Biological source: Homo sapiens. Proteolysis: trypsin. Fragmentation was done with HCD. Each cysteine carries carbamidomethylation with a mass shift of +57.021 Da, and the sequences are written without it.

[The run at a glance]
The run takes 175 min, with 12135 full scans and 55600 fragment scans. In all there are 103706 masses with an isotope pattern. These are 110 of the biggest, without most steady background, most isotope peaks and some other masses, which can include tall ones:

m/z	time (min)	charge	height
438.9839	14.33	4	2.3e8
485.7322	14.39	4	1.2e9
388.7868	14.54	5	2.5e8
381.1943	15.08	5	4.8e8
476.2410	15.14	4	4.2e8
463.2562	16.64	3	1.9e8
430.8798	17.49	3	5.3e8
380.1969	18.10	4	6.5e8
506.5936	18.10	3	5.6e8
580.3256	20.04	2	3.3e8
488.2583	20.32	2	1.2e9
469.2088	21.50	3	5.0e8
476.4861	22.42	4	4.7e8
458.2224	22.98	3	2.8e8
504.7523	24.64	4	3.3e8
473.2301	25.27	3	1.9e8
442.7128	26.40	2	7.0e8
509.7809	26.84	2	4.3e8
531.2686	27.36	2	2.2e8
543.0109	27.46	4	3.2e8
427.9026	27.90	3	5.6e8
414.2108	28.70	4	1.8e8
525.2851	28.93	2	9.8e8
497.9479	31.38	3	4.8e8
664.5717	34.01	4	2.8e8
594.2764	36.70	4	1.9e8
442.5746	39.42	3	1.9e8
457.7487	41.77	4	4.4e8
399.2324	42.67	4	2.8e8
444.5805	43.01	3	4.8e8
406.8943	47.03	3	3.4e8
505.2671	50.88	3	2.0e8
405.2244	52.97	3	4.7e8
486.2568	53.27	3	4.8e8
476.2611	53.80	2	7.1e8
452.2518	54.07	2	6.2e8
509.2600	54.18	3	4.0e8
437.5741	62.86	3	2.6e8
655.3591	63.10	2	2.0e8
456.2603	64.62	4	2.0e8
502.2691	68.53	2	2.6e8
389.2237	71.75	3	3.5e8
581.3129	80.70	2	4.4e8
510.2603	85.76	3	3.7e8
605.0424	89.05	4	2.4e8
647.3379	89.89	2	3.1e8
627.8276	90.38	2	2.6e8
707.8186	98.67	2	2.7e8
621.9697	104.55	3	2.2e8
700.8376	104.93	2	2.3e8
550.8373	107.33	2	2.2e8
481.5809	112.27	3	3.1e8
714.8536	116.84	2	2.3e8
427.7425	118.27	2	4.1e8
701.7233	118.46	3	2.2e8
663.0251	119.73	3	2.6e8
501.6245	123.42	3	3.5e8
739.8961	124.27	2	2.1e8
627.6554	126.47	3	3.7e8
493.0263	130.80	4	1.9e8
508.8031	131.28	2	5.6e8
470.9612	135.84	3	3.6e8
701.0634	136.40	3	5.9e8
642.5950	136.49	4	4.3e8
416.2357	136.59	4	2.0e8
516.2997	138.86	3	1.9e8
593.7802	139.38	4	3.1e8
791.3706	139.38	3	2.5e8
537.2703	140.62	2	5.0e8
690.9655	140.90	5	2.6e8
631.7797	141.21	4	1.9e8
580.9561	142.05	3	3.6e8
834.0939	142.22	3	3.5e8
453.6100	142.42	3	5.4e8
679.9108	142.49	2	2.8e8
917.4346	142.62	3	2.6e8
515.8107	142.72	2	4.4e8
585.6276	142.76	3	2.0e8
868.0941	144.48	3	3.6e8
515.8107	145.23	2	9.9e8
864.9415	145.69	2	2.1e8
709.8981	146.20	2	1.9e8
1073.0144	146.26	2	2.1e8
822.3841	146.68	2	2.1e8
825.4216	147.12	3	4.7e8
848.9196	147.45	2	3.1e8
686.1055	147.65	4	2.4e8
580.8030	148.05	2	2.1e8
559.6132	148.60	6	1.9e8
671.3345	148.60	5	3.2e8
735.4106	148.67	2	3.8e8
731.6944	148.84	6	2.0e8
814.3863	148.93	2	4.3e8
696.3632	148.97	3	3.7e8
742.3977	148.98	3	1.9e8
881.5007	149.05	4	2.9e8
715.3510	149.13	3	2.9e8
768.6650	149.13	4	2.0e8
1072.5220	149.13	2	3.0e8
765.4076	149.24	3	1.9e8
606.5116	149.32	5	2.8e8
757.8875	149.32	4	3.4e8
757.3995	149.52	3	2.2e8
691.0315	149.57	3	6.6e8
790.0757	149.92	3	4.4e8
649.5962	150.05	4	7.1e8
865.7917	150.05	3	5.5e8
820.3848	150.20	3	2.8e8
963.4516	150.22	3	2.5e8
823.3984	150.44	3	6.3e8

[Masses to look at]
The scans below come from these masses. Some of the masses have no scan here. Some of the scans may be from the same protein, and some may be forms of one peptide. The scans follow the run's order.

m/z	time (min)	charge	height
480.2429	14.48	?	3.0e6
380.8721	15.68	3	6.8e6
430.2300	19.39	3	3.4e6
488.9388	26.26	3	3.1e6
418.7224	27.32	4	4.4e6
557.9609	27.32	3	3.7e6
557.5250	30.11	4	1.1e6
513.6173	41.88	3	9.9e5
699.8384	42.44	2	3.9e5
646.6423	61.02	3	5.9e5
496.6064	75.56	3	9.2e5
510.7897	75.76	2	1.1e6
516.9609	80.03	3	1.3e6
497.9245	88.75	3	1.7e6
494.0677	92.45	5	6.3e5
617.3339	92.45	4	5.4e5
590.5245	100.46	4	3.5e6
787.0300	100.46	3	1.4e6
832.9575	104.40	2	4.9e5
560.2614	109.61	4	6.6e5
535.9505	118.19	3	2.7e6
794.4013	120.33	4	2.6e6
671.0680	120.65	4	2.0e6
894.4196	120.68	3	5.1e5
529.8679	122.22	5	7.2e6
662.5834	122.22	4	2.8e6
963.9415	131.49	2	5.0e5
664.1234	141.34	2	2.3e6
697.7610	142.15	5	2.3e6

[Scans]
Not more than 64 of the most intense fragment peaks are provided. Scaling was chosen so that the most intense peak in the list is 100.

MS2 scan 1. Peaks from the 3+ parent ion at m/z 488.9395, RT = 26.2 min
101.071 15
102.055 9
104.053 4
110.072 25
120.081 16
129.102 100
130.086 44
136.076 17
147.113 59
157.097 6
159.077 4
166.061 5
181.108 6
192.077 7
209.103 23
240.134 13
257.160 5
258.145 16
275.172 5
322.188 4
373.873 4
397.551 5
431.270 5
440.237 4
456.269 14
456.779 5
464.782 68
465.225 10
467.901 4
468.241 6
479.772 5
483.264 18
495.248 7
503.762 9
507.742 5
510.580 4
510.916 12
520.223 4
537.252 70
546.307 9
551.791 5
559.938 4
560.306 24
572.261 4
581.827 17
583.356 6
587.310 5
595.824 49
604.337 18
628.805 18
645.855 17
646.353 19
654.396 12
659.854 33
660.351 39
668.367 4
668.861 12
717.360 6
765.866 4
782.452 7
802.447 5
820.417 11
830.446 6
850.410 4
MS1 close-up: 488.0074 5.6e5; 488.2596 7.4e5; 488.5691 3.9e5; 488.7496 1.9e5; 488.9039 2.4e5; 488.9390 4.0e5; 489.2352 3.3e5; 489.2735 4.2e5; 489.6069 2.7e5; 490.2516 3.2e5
Suggested sequence: HQRDLREALAQK
Probability correct: 99%
Could also be: none found
Source protein: Liprin-alpha-4 (PPFIA4, O75335)
Annotation: {"y(1)-H2O": 129.10, "b(4)": 537.25, "y(8)++": 464.78, "y(1)": 147.11, "b(10)++": 595.82, "y(1)-NH3": 130.09, "b(11)++ iso1": 660.35, "b(11)++": 659.85, "H immonium": 110.07, "b(9)++": 560.31, "parent-NH3+++": 483.26, "y(2)-NH3": 258.15, "Q immonium": 101.07, "y(8)-NH3++": 456.27, "E immonium": 102.06, "b(8)++": 503.76, "b(8)-NH3++": 495.25, "b(7)++": 468.24, "b(10)-NH3++": 587.31, "y(2)-H2O": 257.16, "b(9)-NH3++": 551.79, "y(2)": 275.17, "b(4)-NH3": 520.22}

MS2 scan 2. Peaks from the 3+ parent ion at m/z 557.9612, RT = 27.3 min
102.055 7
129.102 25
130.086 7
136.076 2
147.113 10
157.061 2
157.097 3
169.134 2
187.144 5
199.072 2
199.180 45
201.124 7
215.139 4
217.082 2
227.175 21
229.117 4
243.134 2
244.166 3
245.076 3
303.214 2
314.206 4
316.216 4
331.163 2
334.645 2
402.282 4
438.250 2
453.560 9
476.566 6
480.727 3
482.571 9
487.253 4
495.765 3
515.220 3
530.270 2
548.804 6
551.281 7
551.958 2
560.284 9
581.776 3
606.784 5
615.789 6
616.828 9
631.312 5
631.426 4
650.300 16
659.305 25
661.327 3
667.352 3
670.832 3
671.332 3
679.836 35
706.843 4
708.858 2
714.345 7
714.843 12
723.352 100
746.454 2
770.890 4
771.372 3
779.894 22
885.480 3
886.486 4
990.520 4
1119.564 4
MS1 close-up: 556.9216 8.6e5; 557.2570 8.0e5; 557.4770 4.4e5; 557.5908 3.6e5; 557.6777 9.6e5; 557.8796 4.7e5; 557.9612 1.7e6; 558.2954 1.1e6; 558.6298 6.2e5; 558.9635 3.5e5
Suggested sequence: LLSPVSREENREDK
Probability correct: 99%
Could also be: none found
Source protein: Liprin-alpha-4 (PPFIA4, O75335)
Annotation: {"y(12)++": 723.35, "a(2)": 199.18, "y(11)++": 679.84, "y(1)-H2O": 129.10, "y(13)++": 779.89, "b(2)": 227.18, "y(12)-NH3++": 714.84, "y(1)": 147.11, "y(11)+++": 453.56, "y(12)+++": 482.57, "internal LS": 201.12, "y(12)-H2O++": 714.35, "y(1)-NH3": 130.09, "E immonium": 102.06, "y(10)++": 631.31, "b(3)": 314.21, "y(13)-H2O++": 770.89, "internal NRED": 515.22, "y(11)-H2O++ iso1": 671.33, "y(11)-H2O++": 670.83, "y(9)++": 581.78, "internal ED": 245.08, "y(5)": 661.33, "y(5)++": 331.16, "internal ED-CO": 217.08, "parent-H2O+++": 551.96}

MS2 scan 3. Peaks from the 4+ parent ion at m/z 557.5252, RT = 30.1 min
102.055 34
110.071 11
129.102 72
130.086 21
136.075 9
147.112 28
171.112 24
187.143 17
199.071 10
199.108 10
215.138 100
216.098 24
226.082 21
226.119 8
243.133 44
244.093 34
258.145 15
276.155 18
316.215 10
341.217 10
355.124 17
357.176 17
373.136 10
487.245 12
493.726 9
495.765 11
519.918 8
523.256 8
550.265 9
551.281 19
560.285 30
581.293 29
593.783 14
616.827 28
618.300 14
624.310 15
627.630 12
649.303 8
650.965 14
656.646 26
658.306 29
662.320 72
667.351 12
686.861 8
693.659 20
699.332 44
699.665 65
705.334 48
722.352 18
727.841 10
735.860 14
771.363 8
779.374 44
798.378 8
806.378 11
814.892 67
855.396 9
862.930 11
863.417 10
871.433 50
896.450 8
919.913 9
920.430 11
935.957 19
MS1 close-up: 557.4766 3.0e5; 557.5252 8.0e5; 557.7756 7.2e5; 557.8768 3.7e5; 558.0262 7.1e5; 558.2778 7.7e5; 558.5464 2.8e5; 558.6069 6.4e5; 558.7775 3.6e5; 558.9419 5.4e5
Suggested sequence: LENELANKESLHRQCEEK
Probability correct: 99%
Could also be: none found
Source protein: Liprin-alpha-4 (PPFIA4, O75335)
Annotation: {"a(2)": 215.14, "y(1)-H2O": 129.10, "y(16)+++": 662.32, "y(13)++": 814.89, "y(14)++": 871.43, "y(17)+++": 705.33, "y(12)++": 779.37, "b(2)": 243.13, "internal EN": 244.09, "E immonium": 102.06, "y(10)++": 658.31, "y(14)+++": 581.29, "y(1)": 147.11, "internal EN-CO": 216.10, "internal EN-H2O": 226.08, "y(1)-NH3": 130.09, "y(15)++": 935.96, "y(2)": 276.16, "y(11)++": 722.35, "internal ENE-H2O": 355.12, "b(3)": 357.18, "y(15)+++": 624.31, "y(2)-H2O": 258.15, "y(9)++": 593.78, "y(13)-NH3++": 806.38, "H immonium": 110.07, "internal ENE": 373.14, "y(7)++": 493.73, "y(8)++": 550.27, "y(12)+++": 519.92, "y(10)-H2O++": 649.30}

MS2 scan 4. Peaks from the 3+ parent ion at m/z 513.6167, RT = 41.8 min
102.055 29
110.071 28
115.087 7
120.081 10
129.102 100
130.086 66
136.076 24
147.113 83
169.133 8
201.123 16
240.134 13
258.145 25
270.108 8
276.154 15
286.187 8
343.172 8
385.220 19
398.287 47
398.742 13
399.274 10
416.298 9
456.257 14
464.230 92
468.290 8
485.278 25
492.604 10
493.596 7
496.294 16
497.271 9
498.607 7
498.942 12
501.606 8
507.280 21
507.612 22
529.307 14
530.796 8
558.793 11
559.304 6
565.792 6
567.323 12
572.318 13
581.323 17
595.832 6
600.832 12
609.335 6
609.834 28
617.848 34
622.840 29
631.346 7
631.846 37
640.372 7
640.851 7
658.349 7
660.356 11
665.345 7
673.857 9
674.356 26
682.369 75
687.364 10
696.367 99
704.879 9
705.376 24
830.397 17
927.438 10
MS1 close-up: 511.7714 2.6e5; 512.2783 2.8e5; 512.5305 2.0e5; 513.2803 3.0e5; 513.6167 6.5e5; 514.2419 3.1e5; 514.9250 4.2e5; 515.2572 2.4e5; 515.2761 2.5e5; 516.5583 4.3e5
Suggested sequence: RGEILARYTTTEK selected as M+1
Probability correct: 99%
Could also be: none found
Source protein: VPS35 endosomal protein-sorting factor-like (VPS35L, Q7Z3J2)
Annotation: {"y(1)-H2O": 129.10, "b(12)++": 696.37, "y(1)": 147.11, "y(12)-H2O++": 682.37, "y(1)-NH3": 130.09, "b(11)++": 631.85, "b(11)-H2O++": 622.84, "E immonium": 102.06, "y(2)-H2O": 258.15, "Y immonium": 136.08, "parent-NH3+++": 507.61, "parent-H2O+++": 507.28, "b(10)++": 581.32, "y(2)": 276.15, "b(4)": 456.26, "b(7)++": 398.74, "b(10)-H2O++": 572.32, "b(12)-H2O++": 687.36, "b(3)": 343.17, "b(9)++": 530.80, "b(6)": 640.37}

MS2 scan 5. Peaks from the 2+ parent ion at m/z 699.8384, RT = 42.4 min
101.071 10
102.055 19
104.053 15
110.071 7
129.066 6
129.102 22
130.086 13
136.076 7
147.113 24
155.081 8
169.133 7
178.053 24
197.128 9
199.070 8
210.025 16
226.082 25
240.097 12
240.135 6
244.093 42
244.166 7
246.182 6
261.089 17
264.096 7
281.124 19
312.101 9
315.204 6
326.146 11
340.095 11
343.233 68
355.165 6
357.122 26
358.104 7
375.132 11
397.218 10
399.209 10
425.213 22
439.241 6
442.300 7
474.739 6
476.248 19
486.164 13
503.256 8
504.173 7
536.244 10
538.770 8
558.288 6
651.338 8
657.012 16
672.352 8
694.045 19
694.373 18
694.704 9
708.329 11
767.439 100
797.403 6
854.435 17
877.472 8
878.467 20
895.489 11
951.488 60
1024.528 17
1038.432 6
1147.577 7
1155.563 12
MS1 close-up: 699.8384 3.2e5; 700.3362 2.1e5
Suggested sequence: ENMEQPNNVPVK
Probability correct: 99%
Could also be: none found
Source protein: Inactive phospholipase C-like protein 2 (PLCL2, Q9UPR0)
Annotation: {"y(7)": 767.44, "y(3)": 343.23, "b(2)": 244.09, "b(3)-H2O": 357.12, "b(2)-H2O": 226.08, "y(1)": 147.11, "internal PNNV": 425.21, "y(1)-H2O": 129.10, "y(8)-NH3": 878.47, "a(1)": 102.06, "y(9)": 1024.53, "internal ME": 261.09, "M immonium": 104.05, "y(1)-NH3": 130.09, "b(4)-H2O": 486.16, "y(10)": 1155.56, "internal PNN": 326.15, "y(8)": 895.49, "b(3)": 375.13, "Q immonium": 101.07, "internal VP": 197.13, "b(3)-NH3": 358.10, "internal VP-CO": 169.13, "y(4)": 442.30, "b(4)": 504.17, "b(9)-H2O": 1038.43, "y(2)": 246.18}

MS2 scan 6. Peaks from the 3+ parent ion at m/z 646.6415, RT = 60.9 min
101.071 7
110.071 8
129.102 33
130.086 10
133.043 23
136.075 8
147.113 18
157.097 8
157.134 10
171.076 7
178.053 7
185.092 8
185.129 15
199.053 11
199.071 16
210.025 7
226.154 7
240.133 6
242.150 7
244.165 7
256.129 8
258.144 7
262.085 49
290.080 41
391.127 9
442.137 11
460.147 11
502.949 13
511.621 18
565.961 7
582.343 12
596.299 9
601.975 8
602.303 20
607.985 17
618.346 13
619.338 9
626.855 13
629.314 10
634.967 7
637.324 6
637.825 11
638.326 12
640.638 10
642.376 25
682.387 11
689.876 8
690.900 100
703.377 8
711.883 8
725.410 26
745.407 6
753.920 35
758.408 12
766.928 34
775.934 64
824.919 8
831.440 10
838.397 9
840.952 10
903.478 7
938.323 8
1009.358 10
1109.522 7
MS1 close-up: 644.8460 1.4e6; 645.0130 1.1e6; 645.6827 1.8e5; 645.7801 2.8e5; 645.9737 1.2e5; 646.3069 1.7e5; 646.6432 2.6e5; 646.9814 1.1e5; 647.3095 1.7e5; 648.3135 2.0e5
Suggested sequence: CETS[+79.9663]PPSSPRTLRLEK
Probability correct: 90%
Could also be: none found
Source protein: Liprin-alpha-4 (PPFIA4, O75335)
Annotation: {"y(12)++": 690.90, "y(14)-H3PO4++": 775.93, "a(2)": 262.09, "b(2)": 290.08, "y(1)-H2O": 129.10, "y(13)-H3PO4++": 725.41, "y(11)++": 642.38, "a(1)": 133.04, "y(1)": 147.11, "b(4)-H3PO4": 460.15, "y(12)-NH3++": 682.39, "parent-H2O+++": 640.64, "y(1)-NH3": 130.09, "b(3)": 391.13, "internal PS-CO": 157.10, "y(14)++": 824.92, "internal PS": 185.09, "y(2)-H2O": 258.14}

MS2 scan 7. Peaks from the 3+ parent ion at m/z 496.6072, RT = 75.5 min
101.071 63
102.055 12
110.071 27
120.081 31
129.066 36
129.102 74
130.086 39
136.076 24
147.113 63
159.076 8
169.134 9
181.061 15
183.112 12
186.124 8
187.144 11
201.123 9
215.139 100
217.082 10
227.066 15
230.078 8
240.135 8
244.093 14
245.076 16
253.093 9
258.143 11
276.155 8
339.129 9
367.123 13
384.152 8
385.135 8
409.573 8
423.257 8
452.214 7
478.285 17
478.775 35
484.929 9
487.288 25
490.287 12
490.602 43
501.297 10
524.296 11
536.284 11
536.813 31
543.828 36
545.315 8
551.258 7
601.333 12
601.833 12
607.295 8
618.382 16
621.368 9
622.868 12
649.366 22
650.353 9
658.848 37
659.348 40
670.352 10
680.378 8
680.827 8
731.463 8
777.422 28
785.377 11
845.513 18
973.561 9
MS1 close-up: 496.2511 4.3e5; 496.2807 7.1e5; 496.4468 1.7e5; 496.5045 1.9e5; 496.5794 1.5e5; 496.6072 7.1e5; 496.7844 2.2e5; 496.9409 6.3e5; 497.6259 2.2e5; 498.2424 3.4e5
Suggested sequence: QDGTIQNLKETLK
Probability correct: 99%
Could also be: none found
Source protein: Myomegalin (PDE4DIP, Q5VU43)
Annotation: {"y(1)-H2O": 129.10, "a(1)": 101.07, "y(1)": 147.11, "parent-H2O+++": 490.60, "y(1)-NH3": 130.09, "y(9)++": 543.83, "y(8)-NH3++": 478.78, "y(8)++": 487.29, "y(7)": 845.51, "y(8)-H2O++": 478.29, "y(5)": 618.38, "b(2)-NH3": 227.07, "b(2)": 244.09, "y(11)++": 622.87, "E immonium": 102.06, "y(4)": 490.29, "y(8)": 973.56, "b(4)-H2O": 384.15, "y(12)++": 680.38, "y(7)++": 423.26, "y(6)": 731.46, "b(4)-NH3": 385.14}

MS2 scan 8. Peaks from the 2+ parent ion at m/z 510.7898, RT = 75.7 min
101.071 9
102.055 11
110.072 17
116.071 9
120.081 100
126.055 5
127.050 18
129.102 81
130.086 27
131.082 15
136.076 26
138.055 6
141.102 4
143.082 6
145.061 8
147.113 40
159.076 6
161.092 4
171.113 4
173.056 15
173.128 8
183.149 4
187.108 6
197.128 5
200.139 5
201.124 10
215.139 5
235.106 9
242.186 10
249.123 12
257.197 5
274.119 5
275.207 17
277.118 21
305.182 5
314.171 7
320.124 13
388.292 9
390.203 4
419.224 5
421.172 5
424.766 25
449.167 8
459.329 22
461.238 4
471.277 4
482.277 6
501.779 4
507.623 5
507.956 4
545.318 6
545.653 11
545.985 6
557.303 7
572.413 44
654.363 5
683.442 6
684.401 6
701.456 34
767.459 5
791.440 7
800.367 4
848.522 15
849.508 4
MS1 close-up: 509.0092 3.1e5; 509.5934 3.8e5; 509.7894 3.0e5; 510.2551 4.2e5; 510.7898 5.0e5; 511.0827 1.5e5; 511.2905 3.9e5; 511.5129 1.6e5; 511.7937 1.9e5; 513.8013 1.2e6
Suggested sequence: GDFELALKK
Probability correct: 99%
Could also be: none found
Source protein: Katanin p60 ATPase-containing subunit A-like 1 (KATNAL1, Q9BW62)
Annotation: {"F immonium": 120.08, "y(1)-H2O": 129.10, "y(5)": 572.41, "y(1)": 147.11, "y(6)": 701.46, "y(1)-NH3": 130.09, "y(7)++": 424.77, "y(4)": 459.33, "internal FE": 277.12, "y(2)": 275.21, "b(2)": 173.06, "y(7)": 848.52, "b(3)": 320.12, "internal FE-CO": 249.12, "E immonium": 102.06, "internal LK": 242.19, "y(3)": 388.29, "b(4)": 449.17, "a(2)": 145.06, "internal ELA": 314.17, "y(6)-H2O": 683.44, "y(8)++": 482.28, "y(2)-H2O": 257.20, "a(4)": 421.17, "internal FELA": 461.24, "internal FEL": 390.20}

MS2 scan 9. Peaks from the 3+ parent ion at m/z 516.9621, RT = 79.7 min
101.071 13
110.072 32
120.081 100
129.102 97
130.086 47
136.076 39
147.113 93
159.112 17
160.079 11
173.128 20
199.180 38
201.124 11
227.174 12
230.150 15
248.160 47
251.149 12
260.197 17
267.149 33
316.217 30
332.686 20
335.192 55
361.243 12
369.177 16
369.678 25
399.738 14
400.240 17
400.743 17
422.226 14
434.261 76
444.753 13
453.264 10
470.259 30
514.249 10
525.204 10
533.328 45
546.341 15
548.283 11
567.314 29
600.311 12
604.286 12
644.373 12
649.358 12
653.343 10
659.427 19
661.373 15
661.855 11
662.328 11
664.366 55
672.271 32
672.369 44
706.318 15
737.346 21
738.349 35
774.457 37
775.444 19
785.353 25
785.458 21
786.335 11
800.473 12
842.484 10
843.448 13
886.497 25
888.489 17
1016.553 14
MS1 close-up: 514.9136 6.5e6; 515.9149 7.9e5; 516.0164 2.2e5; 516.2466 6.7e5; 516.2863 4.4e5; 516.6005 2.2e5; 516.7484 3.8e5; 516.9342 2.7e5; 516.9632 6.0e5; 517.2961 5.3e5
Suggested sequence: LIRYIDNQVVSTK
Probability correct: 99%
Could also be: none found
Source protein: CUE domain-containing protein 2 (CUEDC2, Q9H467)
Annotation: {"y(1)-H2O": 129.10, "y(1)": 147.11, "y(4)": 434.26, "y(3)": 335.19, "y(1)-NH3": 130.09, "y(2)": 248.16, "y(5)": 533.33, "Y immonium": 136.08, "a(2)": 199.18, "b(6)": 774.46, "b(5)": 659.43, "b(7)": 888.49, "b(4)": 546.34, "y(2)-H2O": 230.15, "b(8)": 1016.55, "Q immonium": 101.07, "b(7)++": 444.75, "b(2)": 227.17, "y(11)++": 661.86, "internal RYID": 548.28, "y(11)-NH3++": 653.34}

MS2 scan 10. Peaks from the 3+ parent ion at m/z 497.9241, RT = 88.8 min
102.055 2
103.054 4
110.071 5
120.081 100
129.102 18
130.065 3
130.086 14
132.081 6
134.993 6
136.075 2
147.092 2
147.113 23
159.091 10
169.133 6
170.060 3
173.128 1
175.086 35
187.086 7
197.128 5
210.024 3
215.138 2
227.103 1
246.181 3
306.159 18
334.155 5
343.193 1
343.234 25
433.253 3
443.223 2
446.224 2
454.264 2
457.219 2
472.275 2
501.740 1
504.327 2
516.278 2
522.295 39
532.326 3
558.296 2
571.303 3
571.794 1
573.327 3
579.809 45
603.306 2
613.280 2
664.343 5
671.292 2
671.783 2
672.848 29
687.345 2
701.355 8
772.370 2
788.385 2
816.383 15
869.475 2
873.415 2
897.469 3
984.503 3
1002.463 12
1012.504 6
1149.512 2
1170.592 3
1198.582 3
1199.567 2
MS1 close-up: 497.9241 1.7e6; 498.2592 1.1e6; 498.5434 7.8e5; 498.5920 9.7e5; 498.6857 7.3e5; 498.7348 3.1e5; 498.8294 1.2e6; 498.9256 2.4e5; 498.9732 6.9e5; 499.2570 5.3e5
Suggested sequence: FWDTRNVTEPVK
Probability correct: 99%
Could also be: none found
Source protein: EARP and GARP complex-interacting protein 1 (EIPR1, Q53HC9)
Annotation: {"F immonium": 120.08, "y(10)++": 579.81, "y(9)++": 522.30, "y(11)++": 672.85, "y(3)": 343.23, "y(1)": 147.11, "y(1)-H2O": 129.10, "a(2)": 306.16, "y(1)-NH3": 130.09, "W immonium": 159.09, "internal PV-CO": 169.13, "b(2)": 334.16, "internal PV": 197.13, "y(5)": 573.33, "y(2)": 246.18, "E immonium": 102.06, "y(4)": 472.28, "y(4)-H2O": 454.26, "internal EP": 227.10, "b(8)-H2O++": 501.74}

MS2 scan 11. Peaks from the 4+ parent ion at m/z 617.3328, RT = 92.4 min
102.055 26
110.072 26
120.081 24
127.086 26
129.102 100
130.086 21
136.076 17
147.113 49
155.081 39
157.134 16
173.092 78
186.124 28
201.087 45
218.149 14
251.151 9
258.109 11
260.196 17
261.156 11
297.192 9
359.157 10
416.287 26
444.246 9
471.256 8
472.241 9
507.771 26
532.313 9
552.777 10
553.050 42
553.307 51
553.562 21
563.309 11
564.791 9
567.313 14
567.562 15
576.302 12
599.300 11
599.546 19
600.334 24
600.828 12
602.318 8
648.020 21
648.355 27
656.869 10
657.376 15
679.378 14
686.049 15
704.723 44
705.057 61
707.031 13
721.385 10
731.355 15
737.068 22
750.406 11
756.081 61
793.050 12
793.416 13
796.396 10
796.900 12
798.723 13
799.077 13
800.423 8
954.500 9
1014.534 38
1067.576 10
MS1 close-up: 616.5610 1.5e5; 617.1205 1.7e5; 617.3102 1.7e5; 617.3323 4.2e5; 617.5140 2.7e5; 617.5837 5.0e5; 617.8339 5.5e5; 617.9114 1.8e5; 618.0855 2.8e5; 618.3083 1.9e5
Suggested sequence: AEGPGLSRTGVELGKPTHFTVNAK
Probability correct: 99%
Could also be: none found
Source protein: Filamin-A (FLNA, P21333)
Annotation: {"y(1)-H2O": 129.10, "a(2)": 173.09, "y(20)+++ iso1": 705.06, "y(22)+++": 756.08, "y(1)": 147.11, "b(2)": 201.09, "y(20)+++": 704.72, "internal GP": 155.08, "y(9)": 1014.53, "internal GK": 186.12, "y(12)-NH3++": 648.36, "E immonium": 102.06, "internal GP-CO": 127.09, "y(9)++": 507.77, "H immonium": 110.07, "F immonium": 120.08, "y(11)++": 600.33, "y(21)+++": 737.07, "y(1)-NH3": 130.09, "y(18)+++": 648.02, "y(12)++ iso1": 657.38, "y(22)++++ iso1": 567.56, "y(22)++++": 567.31, "y(6)": 679.38, "y(2)": 218.15, "b(3)": 258.11, "y(10)-NH3++": 563.31, "y(12)++": 656.87, "y(13)++": 721.39, "y(5)": 532.31}

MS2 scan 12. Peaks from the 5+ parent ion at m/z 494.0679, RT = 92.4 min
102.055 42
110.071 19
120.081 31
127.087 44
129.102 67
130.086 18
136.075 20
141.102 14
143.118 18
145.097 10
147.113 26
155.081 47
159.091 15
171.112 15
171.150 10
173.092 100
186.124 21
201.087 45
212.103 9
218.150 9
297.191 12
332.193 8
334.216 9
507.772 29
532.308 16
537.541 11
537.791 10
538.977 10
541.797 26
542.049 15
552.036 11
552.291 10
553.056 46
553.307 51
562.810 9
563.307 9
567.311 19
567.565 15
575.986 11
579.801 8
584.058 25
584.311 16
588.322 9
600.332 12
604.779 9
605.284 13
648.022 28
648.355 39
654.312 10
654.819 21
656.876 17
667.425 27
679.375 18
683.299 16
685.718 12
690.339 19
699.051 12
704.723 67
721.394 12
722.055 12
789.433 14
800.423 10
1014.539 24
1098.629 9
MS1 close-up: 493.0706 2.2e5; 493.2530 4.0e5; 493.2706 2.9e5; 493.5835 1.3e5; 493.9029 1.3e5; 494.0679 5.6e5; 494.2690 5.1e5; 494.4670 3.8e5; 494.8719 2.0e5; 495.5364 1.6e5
The same neutral mass as scan 11, in a different charge state and at about the same time. Recurring here: that scan's y(6), y(9), y(9)++, y(11)++, y(12)++, y(13)++, y(18)+++ and y(20)+++.
Suggested sequence: AEGPGLSRTGVELGKPTHFTVNAK
Probability correct: 99%
Could also be: none found
Source protein: Filamin-A (FLNA, P21333)
Annotation: {"a(2)": 173.09, "y(1)-H2O": 129.10, "y(20)+++": 704.72, "internal GP": 155.08, "b(2)": 201.09, "internal GP-CO": 127.09, "E immonium": 102.06, "y(12)-NH3++": 648.36, "F immonium": 120.08, "y(9)++": 507.77, "y(18)+++": 648.02, "y(1)": 147.11, "y(9)": 1014.54, "internal GK": 186.12, "H immonium": 110.07, "y(6)": 679.38, "internal GL-CO": 143.12, "y(1)-NH3": 130.09, "y(12)++": 656.88, "y(5)": 532.31, "internal GL": 171.11, "y(19)+++": 685.72, "y(13)++": 721.39, "y(11)++": 600.33, "y(10)-NH3++": 563.31, "internal GPG": 212.10, "y(10)-H2O++": 562.81, "y(2)": 218.15, "y(3)": 332.19}

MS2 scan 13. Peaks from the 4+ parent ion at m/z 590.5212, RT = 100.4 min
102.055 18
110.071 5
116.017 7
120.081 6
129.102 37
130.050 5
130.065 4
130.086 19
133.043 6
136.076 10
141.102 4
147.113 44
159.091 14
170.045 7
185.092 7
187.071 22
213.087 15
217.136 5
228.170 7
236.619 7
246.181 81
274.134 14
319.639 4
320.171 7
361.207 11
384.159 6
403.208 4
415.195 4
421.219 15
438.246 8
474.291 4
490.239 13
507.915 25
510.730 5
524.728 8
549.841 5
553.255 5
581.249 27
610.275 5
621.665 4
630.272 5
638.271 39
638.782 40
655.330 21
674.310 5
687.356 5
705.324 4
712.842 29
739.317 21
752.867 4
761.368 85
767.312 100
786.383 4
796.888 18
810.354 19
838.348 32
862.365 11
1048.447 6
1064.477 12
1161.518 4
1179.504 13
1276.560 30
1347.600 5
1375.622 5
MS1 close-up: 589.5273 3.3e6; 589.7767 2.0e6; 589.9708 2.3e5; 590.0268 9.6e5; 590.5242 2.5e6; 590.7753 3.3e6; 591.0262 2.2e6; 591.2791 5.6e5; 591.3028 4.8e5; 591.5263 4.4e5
Suggested sequence: RYTCGEAPDYDRSQWLDVK
Probability correct: 90%
Could also be: none found
Source protein: Glutathione S-transferase Mu 3 (GSTM3, P21266)
Annotation: {"b(6)": 767.31, "y(12)++": 761.37, "y(2)": 246.18, "y(1)": 147.11, "b(5)": 638.27, "y(1)-H2O": 129.10, "b(7)": 838.35, "y(11)++": 712.84, "b(4)": 581.25, "y(12)+++": 507.92, "internal GE": 187.07, "y(10)++": 655.33, "a(6)": 739.32, "a(7)": 810.35, "y(1)-NH3": 130.09, "E immonium": 102.06, "y(13)++": 796.89, "internal PD": 213.09, "b(3)": 421.22, "W immonium": 159.09, "y(3)": 361.21, "Y immonium": 136.08, "internal PD-CO": 185.09, "b(2)": 320.17, "y(2)-H2O": 228.17, "C(cam) immonium": 133.04, "b(17)-H2O++": 1048.45, "b(6)++": 384.16, "y(17)++++": 510.73, "a(5)": 610.28, "a(4)": 553.26, "y(4)": 474.29, "b(3)-H2O": 403.21, "b(5)++": 319.64, "internal WLD": 415.20}

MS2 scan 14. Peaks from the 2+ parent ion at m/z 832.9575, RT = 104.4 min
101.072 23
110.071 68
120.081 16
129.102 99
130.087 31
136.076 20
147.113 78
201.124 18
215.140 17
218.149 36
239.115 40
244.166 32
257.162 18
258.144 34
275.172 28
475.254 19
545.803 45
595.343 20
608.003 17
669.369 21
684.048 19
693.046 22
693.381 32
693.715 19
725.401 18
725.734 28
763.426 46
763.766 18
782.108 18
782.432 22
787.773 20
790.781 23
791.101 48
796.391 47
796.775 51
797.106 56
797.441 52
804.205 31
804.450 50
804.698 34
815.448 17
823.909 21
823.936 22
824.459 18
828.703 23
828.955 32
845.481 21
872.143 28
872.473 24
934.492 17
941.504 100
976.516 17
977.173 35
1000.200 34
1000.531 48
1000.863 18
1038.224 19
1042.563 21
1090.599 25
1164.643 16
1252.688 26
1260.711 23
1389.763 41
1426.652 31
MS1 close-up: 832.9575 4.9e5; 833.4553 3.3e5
Suggested sequence: ARHLQELLEVAEQK selected as M+1
Probability correct: 60%
Could also be: something else, probability 40%
Source protein: Liprin-alpha-4 (PPFIA4, O75335), if the peptide is right
Annotation: {"y(1)-H2O": 129.10, "y(1)": 147.11, "H immonium": 110.07, "b(9)++": 545.80, "b(12)": 1389.76, "y(2)-NH3": 258.14, "y(1)-NH3": 130.09, "y(2)": 275.17, "b(9)": 1090.60, "b(11)": 1260.71, "Q immonium": 101.07, "parent-NH3++": 823.94, "b(10)++": 595.34, "y(4)": 475.25, "y(2)-H2O": 257.16}

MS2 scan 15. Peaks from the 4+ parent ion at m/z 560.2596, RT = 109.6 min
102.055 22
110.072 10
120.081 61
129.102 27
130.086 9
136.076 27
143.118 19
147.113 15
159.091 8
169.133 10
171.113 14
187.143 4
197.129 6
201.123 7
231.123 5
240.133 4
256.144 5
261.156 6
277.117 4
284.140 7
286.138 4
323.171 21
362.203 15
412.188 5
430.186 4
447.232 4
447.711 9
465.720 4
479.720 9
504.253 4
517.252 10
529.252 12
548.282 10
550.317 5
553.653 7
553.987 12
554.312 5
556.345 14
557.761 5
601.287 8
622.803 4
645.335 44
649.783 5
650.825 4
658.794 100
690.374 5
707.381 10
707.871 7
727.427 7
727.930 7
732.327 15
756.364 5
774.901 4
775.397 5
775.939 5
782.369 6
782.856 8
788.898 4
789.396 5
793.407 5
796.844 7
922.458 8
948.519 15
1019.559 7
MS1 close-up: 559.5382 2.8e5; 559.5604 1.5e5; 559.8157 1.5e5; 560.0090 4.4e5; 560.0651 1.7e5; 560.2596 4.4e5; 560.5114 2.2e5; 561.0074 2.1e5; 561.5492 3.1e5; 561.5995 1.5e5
Suggested sequence: RDRDDNSVVGSDFEPWTNK selected as M+1
Probability correct: 99%
Could also be: none found
Source protein: VPS35 endosomal protein-sorting factor-like (VPS35L, Q7Z3J2)
Annotation: {"b(12)++": 658.79, "F immonium": 120.08, "y(5)": 645.34, "y(1)-H2O": 129.10, "E immonium": 102.06, "y(5)++": 323.17, "y(3)": 362.20, "y(1)": 147.11, "b(13)++": 732.33, "b(9)++": 529.25, "y(4)": 548.28, "y(1)-NH3": 130.09, "b(8)++": 479.72, "W immonium": 159.09, "b(11)++": 601.29, "internal PW": 284.14, "b(14)++": 796.84, "y(2)": 261.16, "b(12)-H2O++": 649.78, "internal PW-CO": 256.14, "b(10)++": 557.76, "y(6)-H2O": 756.36, "b(7)++": 430.19, "internal FE": 277.12}

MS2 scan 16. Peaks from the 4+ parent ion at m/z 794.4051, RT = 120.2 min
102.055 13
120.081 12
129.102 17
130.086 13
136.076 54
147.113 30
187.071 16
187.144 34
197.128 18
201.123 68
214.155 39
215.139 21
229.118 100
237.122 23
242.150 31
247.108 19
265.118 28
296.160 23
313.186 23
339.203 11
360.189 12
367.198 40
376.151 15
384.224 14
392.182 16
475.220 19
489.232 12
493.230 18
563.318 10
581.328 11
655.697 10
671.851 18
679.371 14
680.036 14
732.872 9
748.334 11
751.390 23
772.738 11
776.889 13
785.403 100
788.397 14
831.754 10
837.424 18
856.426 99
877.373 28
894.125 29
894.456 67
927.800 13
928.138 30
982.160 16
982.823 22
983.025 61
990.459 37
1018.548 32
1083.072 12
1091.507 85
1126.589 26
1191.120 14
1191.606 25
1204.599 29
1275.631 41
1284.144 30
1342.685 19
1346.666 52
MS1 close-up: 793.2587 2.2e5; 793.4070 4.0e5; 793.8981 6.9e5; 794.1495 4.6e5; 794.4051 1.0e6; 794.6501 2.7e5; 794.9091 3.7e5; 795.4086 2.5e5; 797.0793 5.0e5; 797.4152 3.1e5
Suggested sequence: VEYTLGEESEAPGQRALPSEELNRQLEK selected as M+2
Probability correct: 90%
Could also be: none found
Source protein: Eukaryotic translation initiation factor 4 gamma 1 (EIF4G1, Q04637)
Annotation: {"b(2)": 229.12, "y(23)+++": 856.43, "a(2)": 201.12, "y(24)+++ iso1": 894.46, "y(17)++": 983.03, "Y immonium": 136.08, "y(23)-NH3++": 1275.63, "internal QL-CO": 214.16, "b(9)-H2O": 990.46, "internal TL-CO": 187.14, "y(18)++": 1018.55, "internal QL": 242.15, "y(23)++": 1284.14, "y(1)": 147.11, "y(25)+++ iso1": 928.14, "y(24)+++": 894.13, "internal YT": 265.12, "y(20)++": 1126.59, "internal YT-CO": 237.12, "y(20)+++": 751.39, "internal TL": 215.14, "b(4)-H2O": 475.22, "y(11)": 1342.69, "internal YT-H2O": 247.11, "y(11)++": 671.85, "b(4)": 493.23, "y(22)+++": 837.42, "internal TL-H2O": 197.13, "y(1)-H2O": 129.10, "internal GE": 187.07, "y(26)+++": 982.16, "b(3)": 392.18, "y(18)+++": 679.37, "y(21)++": 1191.12, "E immonium": 102.06, "y(1)-NH3": 130.09, "y(25)+++": 927.80, "y(19)++": 1083.07, "y(17)+++": 655.70}

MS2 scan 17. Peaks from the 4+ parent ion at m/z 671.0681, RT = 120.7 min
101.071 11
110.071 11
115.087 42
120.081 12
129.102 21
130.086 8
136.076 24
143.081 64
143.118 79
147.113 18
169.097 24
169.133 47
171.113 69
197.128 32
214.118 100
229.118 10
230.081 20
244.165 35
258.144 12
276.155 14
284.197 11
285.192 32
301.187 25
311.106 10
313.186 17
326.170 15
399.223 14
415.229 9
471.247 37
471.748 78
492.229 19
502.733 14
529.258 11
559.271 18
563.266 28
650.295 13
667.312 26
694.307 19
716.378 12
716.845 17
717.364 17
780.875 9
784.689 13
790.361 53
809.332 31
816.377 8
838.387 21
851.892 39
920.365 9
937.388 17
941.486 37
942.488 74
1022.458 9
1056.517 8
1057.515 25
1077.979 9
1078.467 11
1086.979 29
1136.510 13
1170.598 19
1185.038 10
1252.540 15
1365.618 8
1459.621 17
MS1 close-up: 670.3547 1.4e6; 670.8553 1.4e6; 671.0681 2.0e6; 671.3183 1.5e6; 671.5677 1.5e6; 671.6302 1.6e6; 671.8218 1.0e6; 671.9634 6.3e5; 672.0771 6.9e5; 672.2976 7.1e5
Suggested sequence: AAAVPVEFQEHHLSEVQN[+0.9840]MASEEK
Probability correct: 99%
Could also be: none found
Source protein: Isocitrate dehydrogenase [NAD] subunit beta, mitochondrial (IDH3B, O43837)
Annotation: {"b(3)": 214.12, "b(2)": 143.08, "y(20)+++": 790.36, "a(2)": 115.09, "a(4)": 285.19, "y(7)": 809.33, "y(18)++": 1086.98, "y(5)": 563.27, "y(1)-H2O": 129.10, "y(6)": 694.31, "y(4)": 492.23, "y(1)": 147.11, "b(4)": 313.19, "y(8)": 937.39, "y(11)": 1252.54, "internal PVE": 326.17, "y(2)": 276.16, "y(19)++": 1136.51, "F immonium": 120.08, "y(2)-H2O": 258.14, "y(18)-NH3++": 1078.47, "H immonium": 110.07, "Q immonium": 101.07, "y(20)++": 1185.04, "y(17)++": 1022.46, "y(8)-NH3": 920.37, "y(18)-H2O++": 1077.98, "y(1)-NH3": 130.09, "y(12)": 1365.62}

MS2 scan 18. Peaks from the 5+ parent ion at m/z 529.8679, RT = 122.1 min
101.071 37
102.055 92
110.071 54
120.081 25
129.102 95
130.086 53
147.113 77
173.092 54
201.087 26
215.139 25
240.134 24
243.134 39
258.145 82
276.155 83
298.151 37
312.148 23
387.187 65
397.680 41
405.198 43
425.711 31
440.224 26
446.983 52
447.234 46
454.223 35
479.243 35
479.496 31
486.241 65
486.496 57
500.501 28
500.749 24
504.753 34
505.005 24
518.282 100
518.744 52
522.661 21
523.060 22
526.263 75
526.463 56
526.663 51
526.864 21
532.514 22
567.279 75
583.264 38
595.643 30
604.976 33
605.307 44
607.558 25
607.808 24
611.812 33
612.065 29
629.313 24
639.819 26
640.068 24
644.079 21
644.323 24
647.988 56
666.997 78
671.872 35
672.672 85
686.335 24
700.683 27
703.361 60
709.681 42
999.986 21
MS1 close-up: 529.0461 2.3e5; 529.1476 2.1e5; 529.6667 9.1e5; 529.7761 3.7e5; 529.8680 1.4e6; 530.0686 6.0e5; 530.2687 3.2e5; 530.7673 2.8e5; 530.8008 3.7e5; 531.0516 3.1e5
Suggested sequence: AEERHGNIEEHLRQLEGQLEEK selected as M+1
Probability correct: 99%
Could also be: none found
Source protein: Liprin-alpha-4 (PPFIA4, O75335)
Annotation: {"y(4)": 518.28, "y(1)-H2O": 129.10, "E immonium": 102.06, "y(2)": 276.16, "y(2)-H2O": 258.15, "b(17)+++": 667.00, "y(1)": 147.11, "parent-NH3^5": 526.26, "b(14)+++": 567.28, "y(3)-H2O": 387.19, "y(6)": 703.36, "parent-NH3^5 iso1": 526.46, "b(16)+++": 647.99, "H immonium": 110.07, "a(2)": 173.09, "y(1)-NH3": 130.09, "b(9)++": 518.74, "parent-NH3^5 iso2": 526.66, "b(15)+++ iso1": 605.31, "y(3)": 405.20, "b(18)+++": 709.68, "b(7)++": 397.68, "internal IE": 243.13, "b(10)++": 583.26, "Q immonium": 101.07, "b(8)++": 454.22, "y(11)++": 671.87, "b(15)+++": 604.98, "b(2)": 201.09, "internal IE-CO": 215.14, "y(6)-NH3": 686.34, "y(5)-NH3": 629.31, "b(5)++": 312.15, "parent-NH3^5 iso3": 526.86, "b(17)++": 999.99}

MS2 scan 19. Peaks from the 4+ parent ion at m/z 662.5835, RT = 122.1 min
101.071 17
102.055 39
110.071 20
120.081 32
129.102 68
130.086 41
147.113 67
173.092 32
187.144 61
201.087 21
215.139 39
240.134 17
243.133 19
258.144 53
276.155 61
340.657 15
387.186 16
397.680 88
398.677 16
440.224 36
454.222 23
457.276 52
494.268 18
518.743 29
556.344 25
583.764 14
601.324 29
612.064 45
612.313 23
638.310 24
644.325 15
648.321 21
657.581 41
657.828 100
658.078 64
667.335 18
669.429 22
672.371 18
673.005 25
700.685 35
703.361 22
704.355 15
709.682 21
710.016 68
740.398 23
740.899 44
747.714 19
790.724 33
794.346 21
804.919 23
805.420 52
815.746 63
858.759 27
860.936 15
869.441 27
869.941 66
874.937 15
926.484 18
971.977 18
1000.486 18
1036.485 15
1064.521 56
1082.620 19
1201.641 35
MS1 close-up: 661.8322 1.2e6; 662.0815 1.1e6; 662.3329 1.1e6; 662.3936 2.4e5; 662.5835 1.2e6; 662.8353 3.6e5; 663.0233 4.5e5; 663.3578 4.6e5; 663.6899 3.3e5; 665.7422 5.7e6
Suggested sequence: AEERHGNIEEHLRQLEGQLEEK selected as M+3
Probability correct: 90%
Could also be: none found
Source protein: Liprin-alpha-4 (PPFIA4, O75335)
Annotation: {"parent-NH3++++ iso1": 657.83, "b(7)++": 397.68, "y(1)-H2O": 129.10, "b(18)+++ iso1": 710.02, "y(1)": 147.11, "y(14)++ iso1": 869.94, "parent-NH3++++ iso2": 658.08, "y(2)": 276.16, "y(2)-H2O": 258.14, "y(13)++ iso1": 805.42, "y(12)++ iso1": 740.90, "parent-NH3++++": 657.58, "y(1)-NH3": 130.09, "E immonium": 102.06, "a(2)": 173.09, "b(9)++": 518.74, "y(14)++": 869.44, "y(12)++": 740.40, "b(8)++": 454.22, "y(13)++": 804.92, "y(6)": 703.36, "b(7)": 794.35, "b(18)+++": 709.68, "b(2)": 201.09, "H immonium": 110.07, "Q immonium": 101.07, "y(3)-H2O": 387.19, "b(6)++": 340.66, "y(14)-NH3++": 860.94, "b(9)": 1036.49}

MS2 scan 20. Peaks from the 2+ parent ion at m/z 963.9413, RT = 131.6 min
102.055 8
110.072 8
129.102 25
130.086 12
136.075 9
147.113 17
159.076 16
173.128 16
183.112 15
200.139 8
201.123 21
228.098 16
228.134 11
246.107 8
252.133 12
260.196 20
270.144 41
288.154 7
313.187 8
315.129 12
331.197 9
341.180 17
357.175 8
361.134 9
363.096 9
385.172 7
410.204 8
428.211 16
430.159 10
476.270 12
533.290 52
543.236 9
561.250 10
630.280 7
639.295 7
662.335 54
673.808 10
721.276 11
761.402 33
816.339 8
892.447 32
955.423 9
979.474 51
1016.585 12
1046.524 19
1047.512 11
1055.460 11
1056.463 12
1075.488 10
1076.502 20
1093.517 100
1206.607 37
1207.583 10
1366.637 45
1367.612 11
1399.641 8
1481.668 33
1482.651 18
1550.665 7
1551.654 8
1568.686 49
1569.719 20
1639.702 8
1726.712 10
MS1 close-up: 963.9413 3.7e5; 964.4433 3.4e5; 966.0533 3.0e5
Suggested sequence: ISSASDCINSMVEGSELK
Probability correct: 99%
Could also be: none found
Source protein: Inactive phospholipase C-like protein 2 (PLCL2, Q9UPR0)
Annotation: {"y(10)": 1093.52, "y(6)": 662.34, "y(5)": 533.29, "y(9)": 979.47, "y(14)": 1568.69, "y(12)": 1366.64, "b(3)-H2O": 270.14, "y(11)": 1206.61, "y(13)": 1481.67, "y(7)": 761.40, "y(8)": 892.45, "y(1)-H2O": 129.10, "b(2)": 201.12, "y(2)": 260.20, "b(4)-H2O": 341.18, "y(1)": 147.11, "b(5)-H2O": 428.21, "internal SSA-H2O": 228.10, "a(2)": 173.13, "internal SA": 159.08, "b(2)-H2O": 183.11, "y(1)-NH3": 130.09, "y(4)": 476.27, "internal IN": 228.13, "b(7)": 721.28, "b(6)": 561.25, "b(6)-H2O": 543.24, "parent-NH3++": 955.42, "internal SDC": 363.10, "internal SASD": 361.13, "internal SSA": 246.11, "y(14)-NH3": 1551.65, "internal IN-CO": 200.14, "E immonium": 102.06, "b(3)": 288.15, "y(14)-H2O": 1550.67}

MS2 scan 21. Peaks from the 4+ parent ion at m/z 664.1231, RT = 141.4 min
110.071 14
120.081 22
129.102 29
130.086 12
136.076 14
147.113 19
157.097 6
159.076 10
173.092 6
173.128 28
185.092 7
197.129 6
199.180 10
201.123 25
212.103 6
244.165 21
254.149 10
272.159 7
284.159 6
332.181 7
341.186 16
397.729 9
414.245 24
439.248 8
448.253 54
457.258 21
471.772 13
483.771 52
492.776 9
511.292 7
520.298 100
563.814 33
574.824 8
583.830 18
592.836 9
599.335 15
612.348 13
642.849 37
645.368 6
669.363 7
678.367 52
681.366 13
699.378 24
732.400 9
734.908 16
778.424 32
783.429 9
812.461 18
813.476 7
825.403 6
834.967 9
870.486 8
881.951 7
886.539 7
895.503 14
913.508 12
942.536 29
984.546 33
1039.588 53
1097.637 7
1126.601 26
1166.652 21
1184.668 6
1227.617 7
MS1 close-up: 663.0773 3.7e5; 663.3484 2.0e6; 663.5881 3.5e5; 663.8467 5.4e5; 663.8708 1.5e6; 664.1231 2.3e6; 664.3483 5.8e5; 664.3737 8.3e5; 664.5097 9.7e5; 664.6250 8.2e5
Suggested sequence: RGSIPTSLTALSLASASPPLSGRSTPK selected as M+1
Probability correct: 99%
Could also be: none found
Source protein: Liprin-alpha-4 (PPFIA4, O75335)
Annotation: {"y(10)++": 520.30, "b(9)-H2O++": 448.25, "y(10)": 1039.59, "b(10)-H2O++": 483.77, "y(14)++": 678.37, "y(13)++": 642.85, "b(10)": 984.55, "y(11)++": 563.81, "y(16)++": 778.42, "y(1)-H2O": 129.10, "y(9)": 942.54, "internal SI-CO": 173.13, "internal SI": 201.12, "b(7)": 699.38, "b(4)": 414.25, "b(12)-H2O": 1166.65, "b(9)++": 457.26, "y(2)": 244.17, "y(1)": 147.11, "b(8)": 812.46, "b(12)-H2O++": 583.83, "b(7)-H2O++": 341.19, "y(15)++": 734.91, "y(12)++": 599.34, "b(9)-H2O": 895.50, "y(9)++": 471.77, "b(7)-H2O": 681.37, "b(6)": 612.35, "b(9)": 913.51, "y(1)-NH3": 130.09, "internal ALS-H2O": 254.15, "internal AS": 159.08, "y(7)": 732.40, "b(12)++": 592.84, "y(17)++": 834.97, "b(8)-H2O++": 397.73, "b(10)++": 492.78, "y(18)++": 870.49, "y(14)-H2O++": 669.36, "internal ALS": 272.16, "b(11)": 1097.64, "internal SP": 185.09, "y(6)": 645.37, "b(12)": 1184.67, "internal TA": 173.09, "internal SP-CO": 157.10}

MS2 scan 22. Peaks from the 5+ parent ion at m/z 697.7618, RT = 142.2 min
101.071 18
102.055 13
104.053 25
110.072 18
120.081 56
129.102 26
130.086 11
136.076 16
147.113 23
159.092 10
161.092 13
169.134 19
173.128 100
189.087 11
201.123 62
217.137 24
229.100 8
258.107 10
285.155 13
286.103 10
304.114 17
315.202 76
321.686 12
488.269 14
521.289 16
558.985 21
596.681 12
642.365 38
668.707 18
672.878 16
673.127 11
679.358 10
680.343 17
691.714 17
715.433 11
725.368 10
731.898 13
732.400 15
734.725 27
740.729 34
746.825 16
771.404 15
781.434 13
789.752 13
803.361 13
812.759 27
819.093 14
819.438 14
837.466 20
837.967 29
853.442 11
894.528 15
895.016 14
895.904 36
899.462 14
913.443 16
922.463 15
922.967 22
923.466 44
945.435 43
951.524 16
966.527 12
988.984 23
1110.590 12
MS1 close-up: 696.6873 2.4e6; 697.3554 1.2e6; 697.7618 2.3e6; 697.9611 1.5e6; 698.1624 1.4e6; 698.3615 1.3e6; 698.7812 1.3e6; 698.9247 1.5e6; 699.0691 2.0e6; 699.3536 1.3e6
Suggested sequence: GRLIQLSRDGATGHVLLTDSEFSMQEPMVPAK selected as M+1
Probability correct: 90%
Could also be: none found
Source protein: Liprin-alpha-4 (PPFIA4, O75335)
Annotation: {"y(3)": 315.20, "y(2)-NH3": 201.12, "F immonium": 120.08, "y(6)": 642.37, "b(21)+++": 740.73, "b(16)++": 837.97, "y(1)-H2O": 129.10, "M immonium": 104.05, "y(1)": 147.11, "b(16)+++": 558.99, "H immonium": 110.07, "Q immonium": 101.07, "b(19)+++": 668.71, "internal TDS": 304.11, "b(15)+++": 521.29, "b(14)++ iso1": 732.40, "y(7)": 771.40, "y(8)": 899.46, "b(14)+++": 488.27, "E immonium": 102.06, "b(22)+++": 789.75, "b(14)++": 731.90, "b(15)++": 781.43, "b(17)+++": 596.68, "y(6)++": 321.69, "b(21)++": 1110.59, "y(1)-NH3": 130.09, "internal QE": 258.11, "internal TDS-H2O": 286.10, "internal PM": 229.10}

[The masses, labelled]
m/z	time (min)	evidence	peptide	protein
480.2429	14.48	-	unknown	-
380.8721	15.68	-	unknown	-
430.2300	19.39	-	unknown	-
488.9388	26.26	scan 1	HQRDLREALAQK	PPFIA4
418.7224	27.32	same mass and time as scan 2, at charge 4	LLSPVSREENREDK	PPFIA4
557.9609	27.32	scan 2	LLSPVSREENREDK	PPFIA4
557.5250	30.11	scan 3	LENELANKESLHRQCEEK	PPFIA4
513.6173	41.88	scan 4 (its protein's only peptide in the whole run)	RGEILARYTTTEK selected as M+1	VPS35L (rests on one peptide)
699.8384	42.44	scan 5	ENMEQPNNVPVK	PLCL2
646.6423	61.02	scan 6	CETS[+79.9663]PPSSPRTLRLEK	PPFIA4
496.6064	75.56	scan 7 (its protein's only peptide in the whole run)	QDGTIQNLKETLK	PDE4DIP (rests on one peptide)
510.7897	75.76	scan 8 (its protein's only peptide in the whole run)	GDFELALKK	KATNAL1 (rests on one peptide)
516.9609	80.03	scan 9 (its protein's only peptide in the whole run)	LIRYIDNQVVSTK	CUEDC2 (rests on one peptide)
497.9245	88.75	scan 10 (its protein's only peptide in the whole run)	FWDTRNVTEPVK	EIPR1 (rests on one peptide)
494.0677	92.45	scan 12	AEGPGLSRTGVELGKPTHFTVNAK	FLNA
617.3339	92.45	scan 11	AEGPGLSRTGVELGKPTHFTVNAK	FLNA
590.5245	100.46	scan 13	RYTCGEAPDYDRSQWLDVK	GSTM3
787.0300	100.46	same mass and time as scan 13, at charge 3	RYTCGEAPDYDRSQWLDVK	GSTM3
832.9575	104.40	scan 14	ARHLQELLEVAEQK selected as M+1 (uncertain)	PPFIA4, if the peptide is right
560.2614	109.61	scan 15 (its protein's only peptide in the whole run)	RDRDDNSVVGSDFEPWTNK selected as M+1	VPS35L (rests on one peptide)
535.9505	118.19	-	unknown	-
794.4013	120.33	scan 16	VEYTLGEESEAPGQRALPSEELNRQLEK selected as M+2	EIF4G1
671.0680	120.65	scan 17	AAAVPVEFQEHHLSEVQN[+0.9840]MASEEK	IDH3B
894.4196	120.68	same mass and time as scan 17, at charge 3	AAAVPVEFQEHHLSEVQN[+0.9840]MASEEK	IDH3B
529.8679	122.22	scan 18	AEERHGNIEEHLRQLEGQLEEK selected as M+1	PPFIA4
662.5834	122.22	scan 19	AEERHGNIEEHLRQLEGQLEEK selected as M+3	PPFIA4
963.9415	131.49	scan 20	ISSASDCINSMVEGSELK	PLCL2
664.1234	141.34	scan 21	RGSIPTSLTALSLASASPPLSGRSTPK selected as M+1	PPFIA4
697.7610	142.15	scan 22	GRLIQLSRDGATGHVLLTDSEFSMQEPMVPAK selected as M+1	PPFIA4

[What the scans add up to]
- Scans 1, 2, 3, 6, 18, 19, 21 and 22: 7 peptides of Liprin-alpha-4 (PPFIA4, O75335). These scans cover residues 280-291, 322-339, 381-402, 624-650, 679-692, 697-712 and 767-798 of its 1185 residues. Scan 14 may belong here too.
- Scans 4 and 15: 2 peptides of VPS35 endosomal protein-sorting factor-like (VPS35L, Q7Z3J2). These scans cover residues 102-133 of its 963 residues.
- Scans 5 and 20: 2 peptides of Inactive phospholipase C-like protein 2 (PLCL2, Q9UPR0). These scans cover residues 133-150 and 599-610 of its 1127 residues.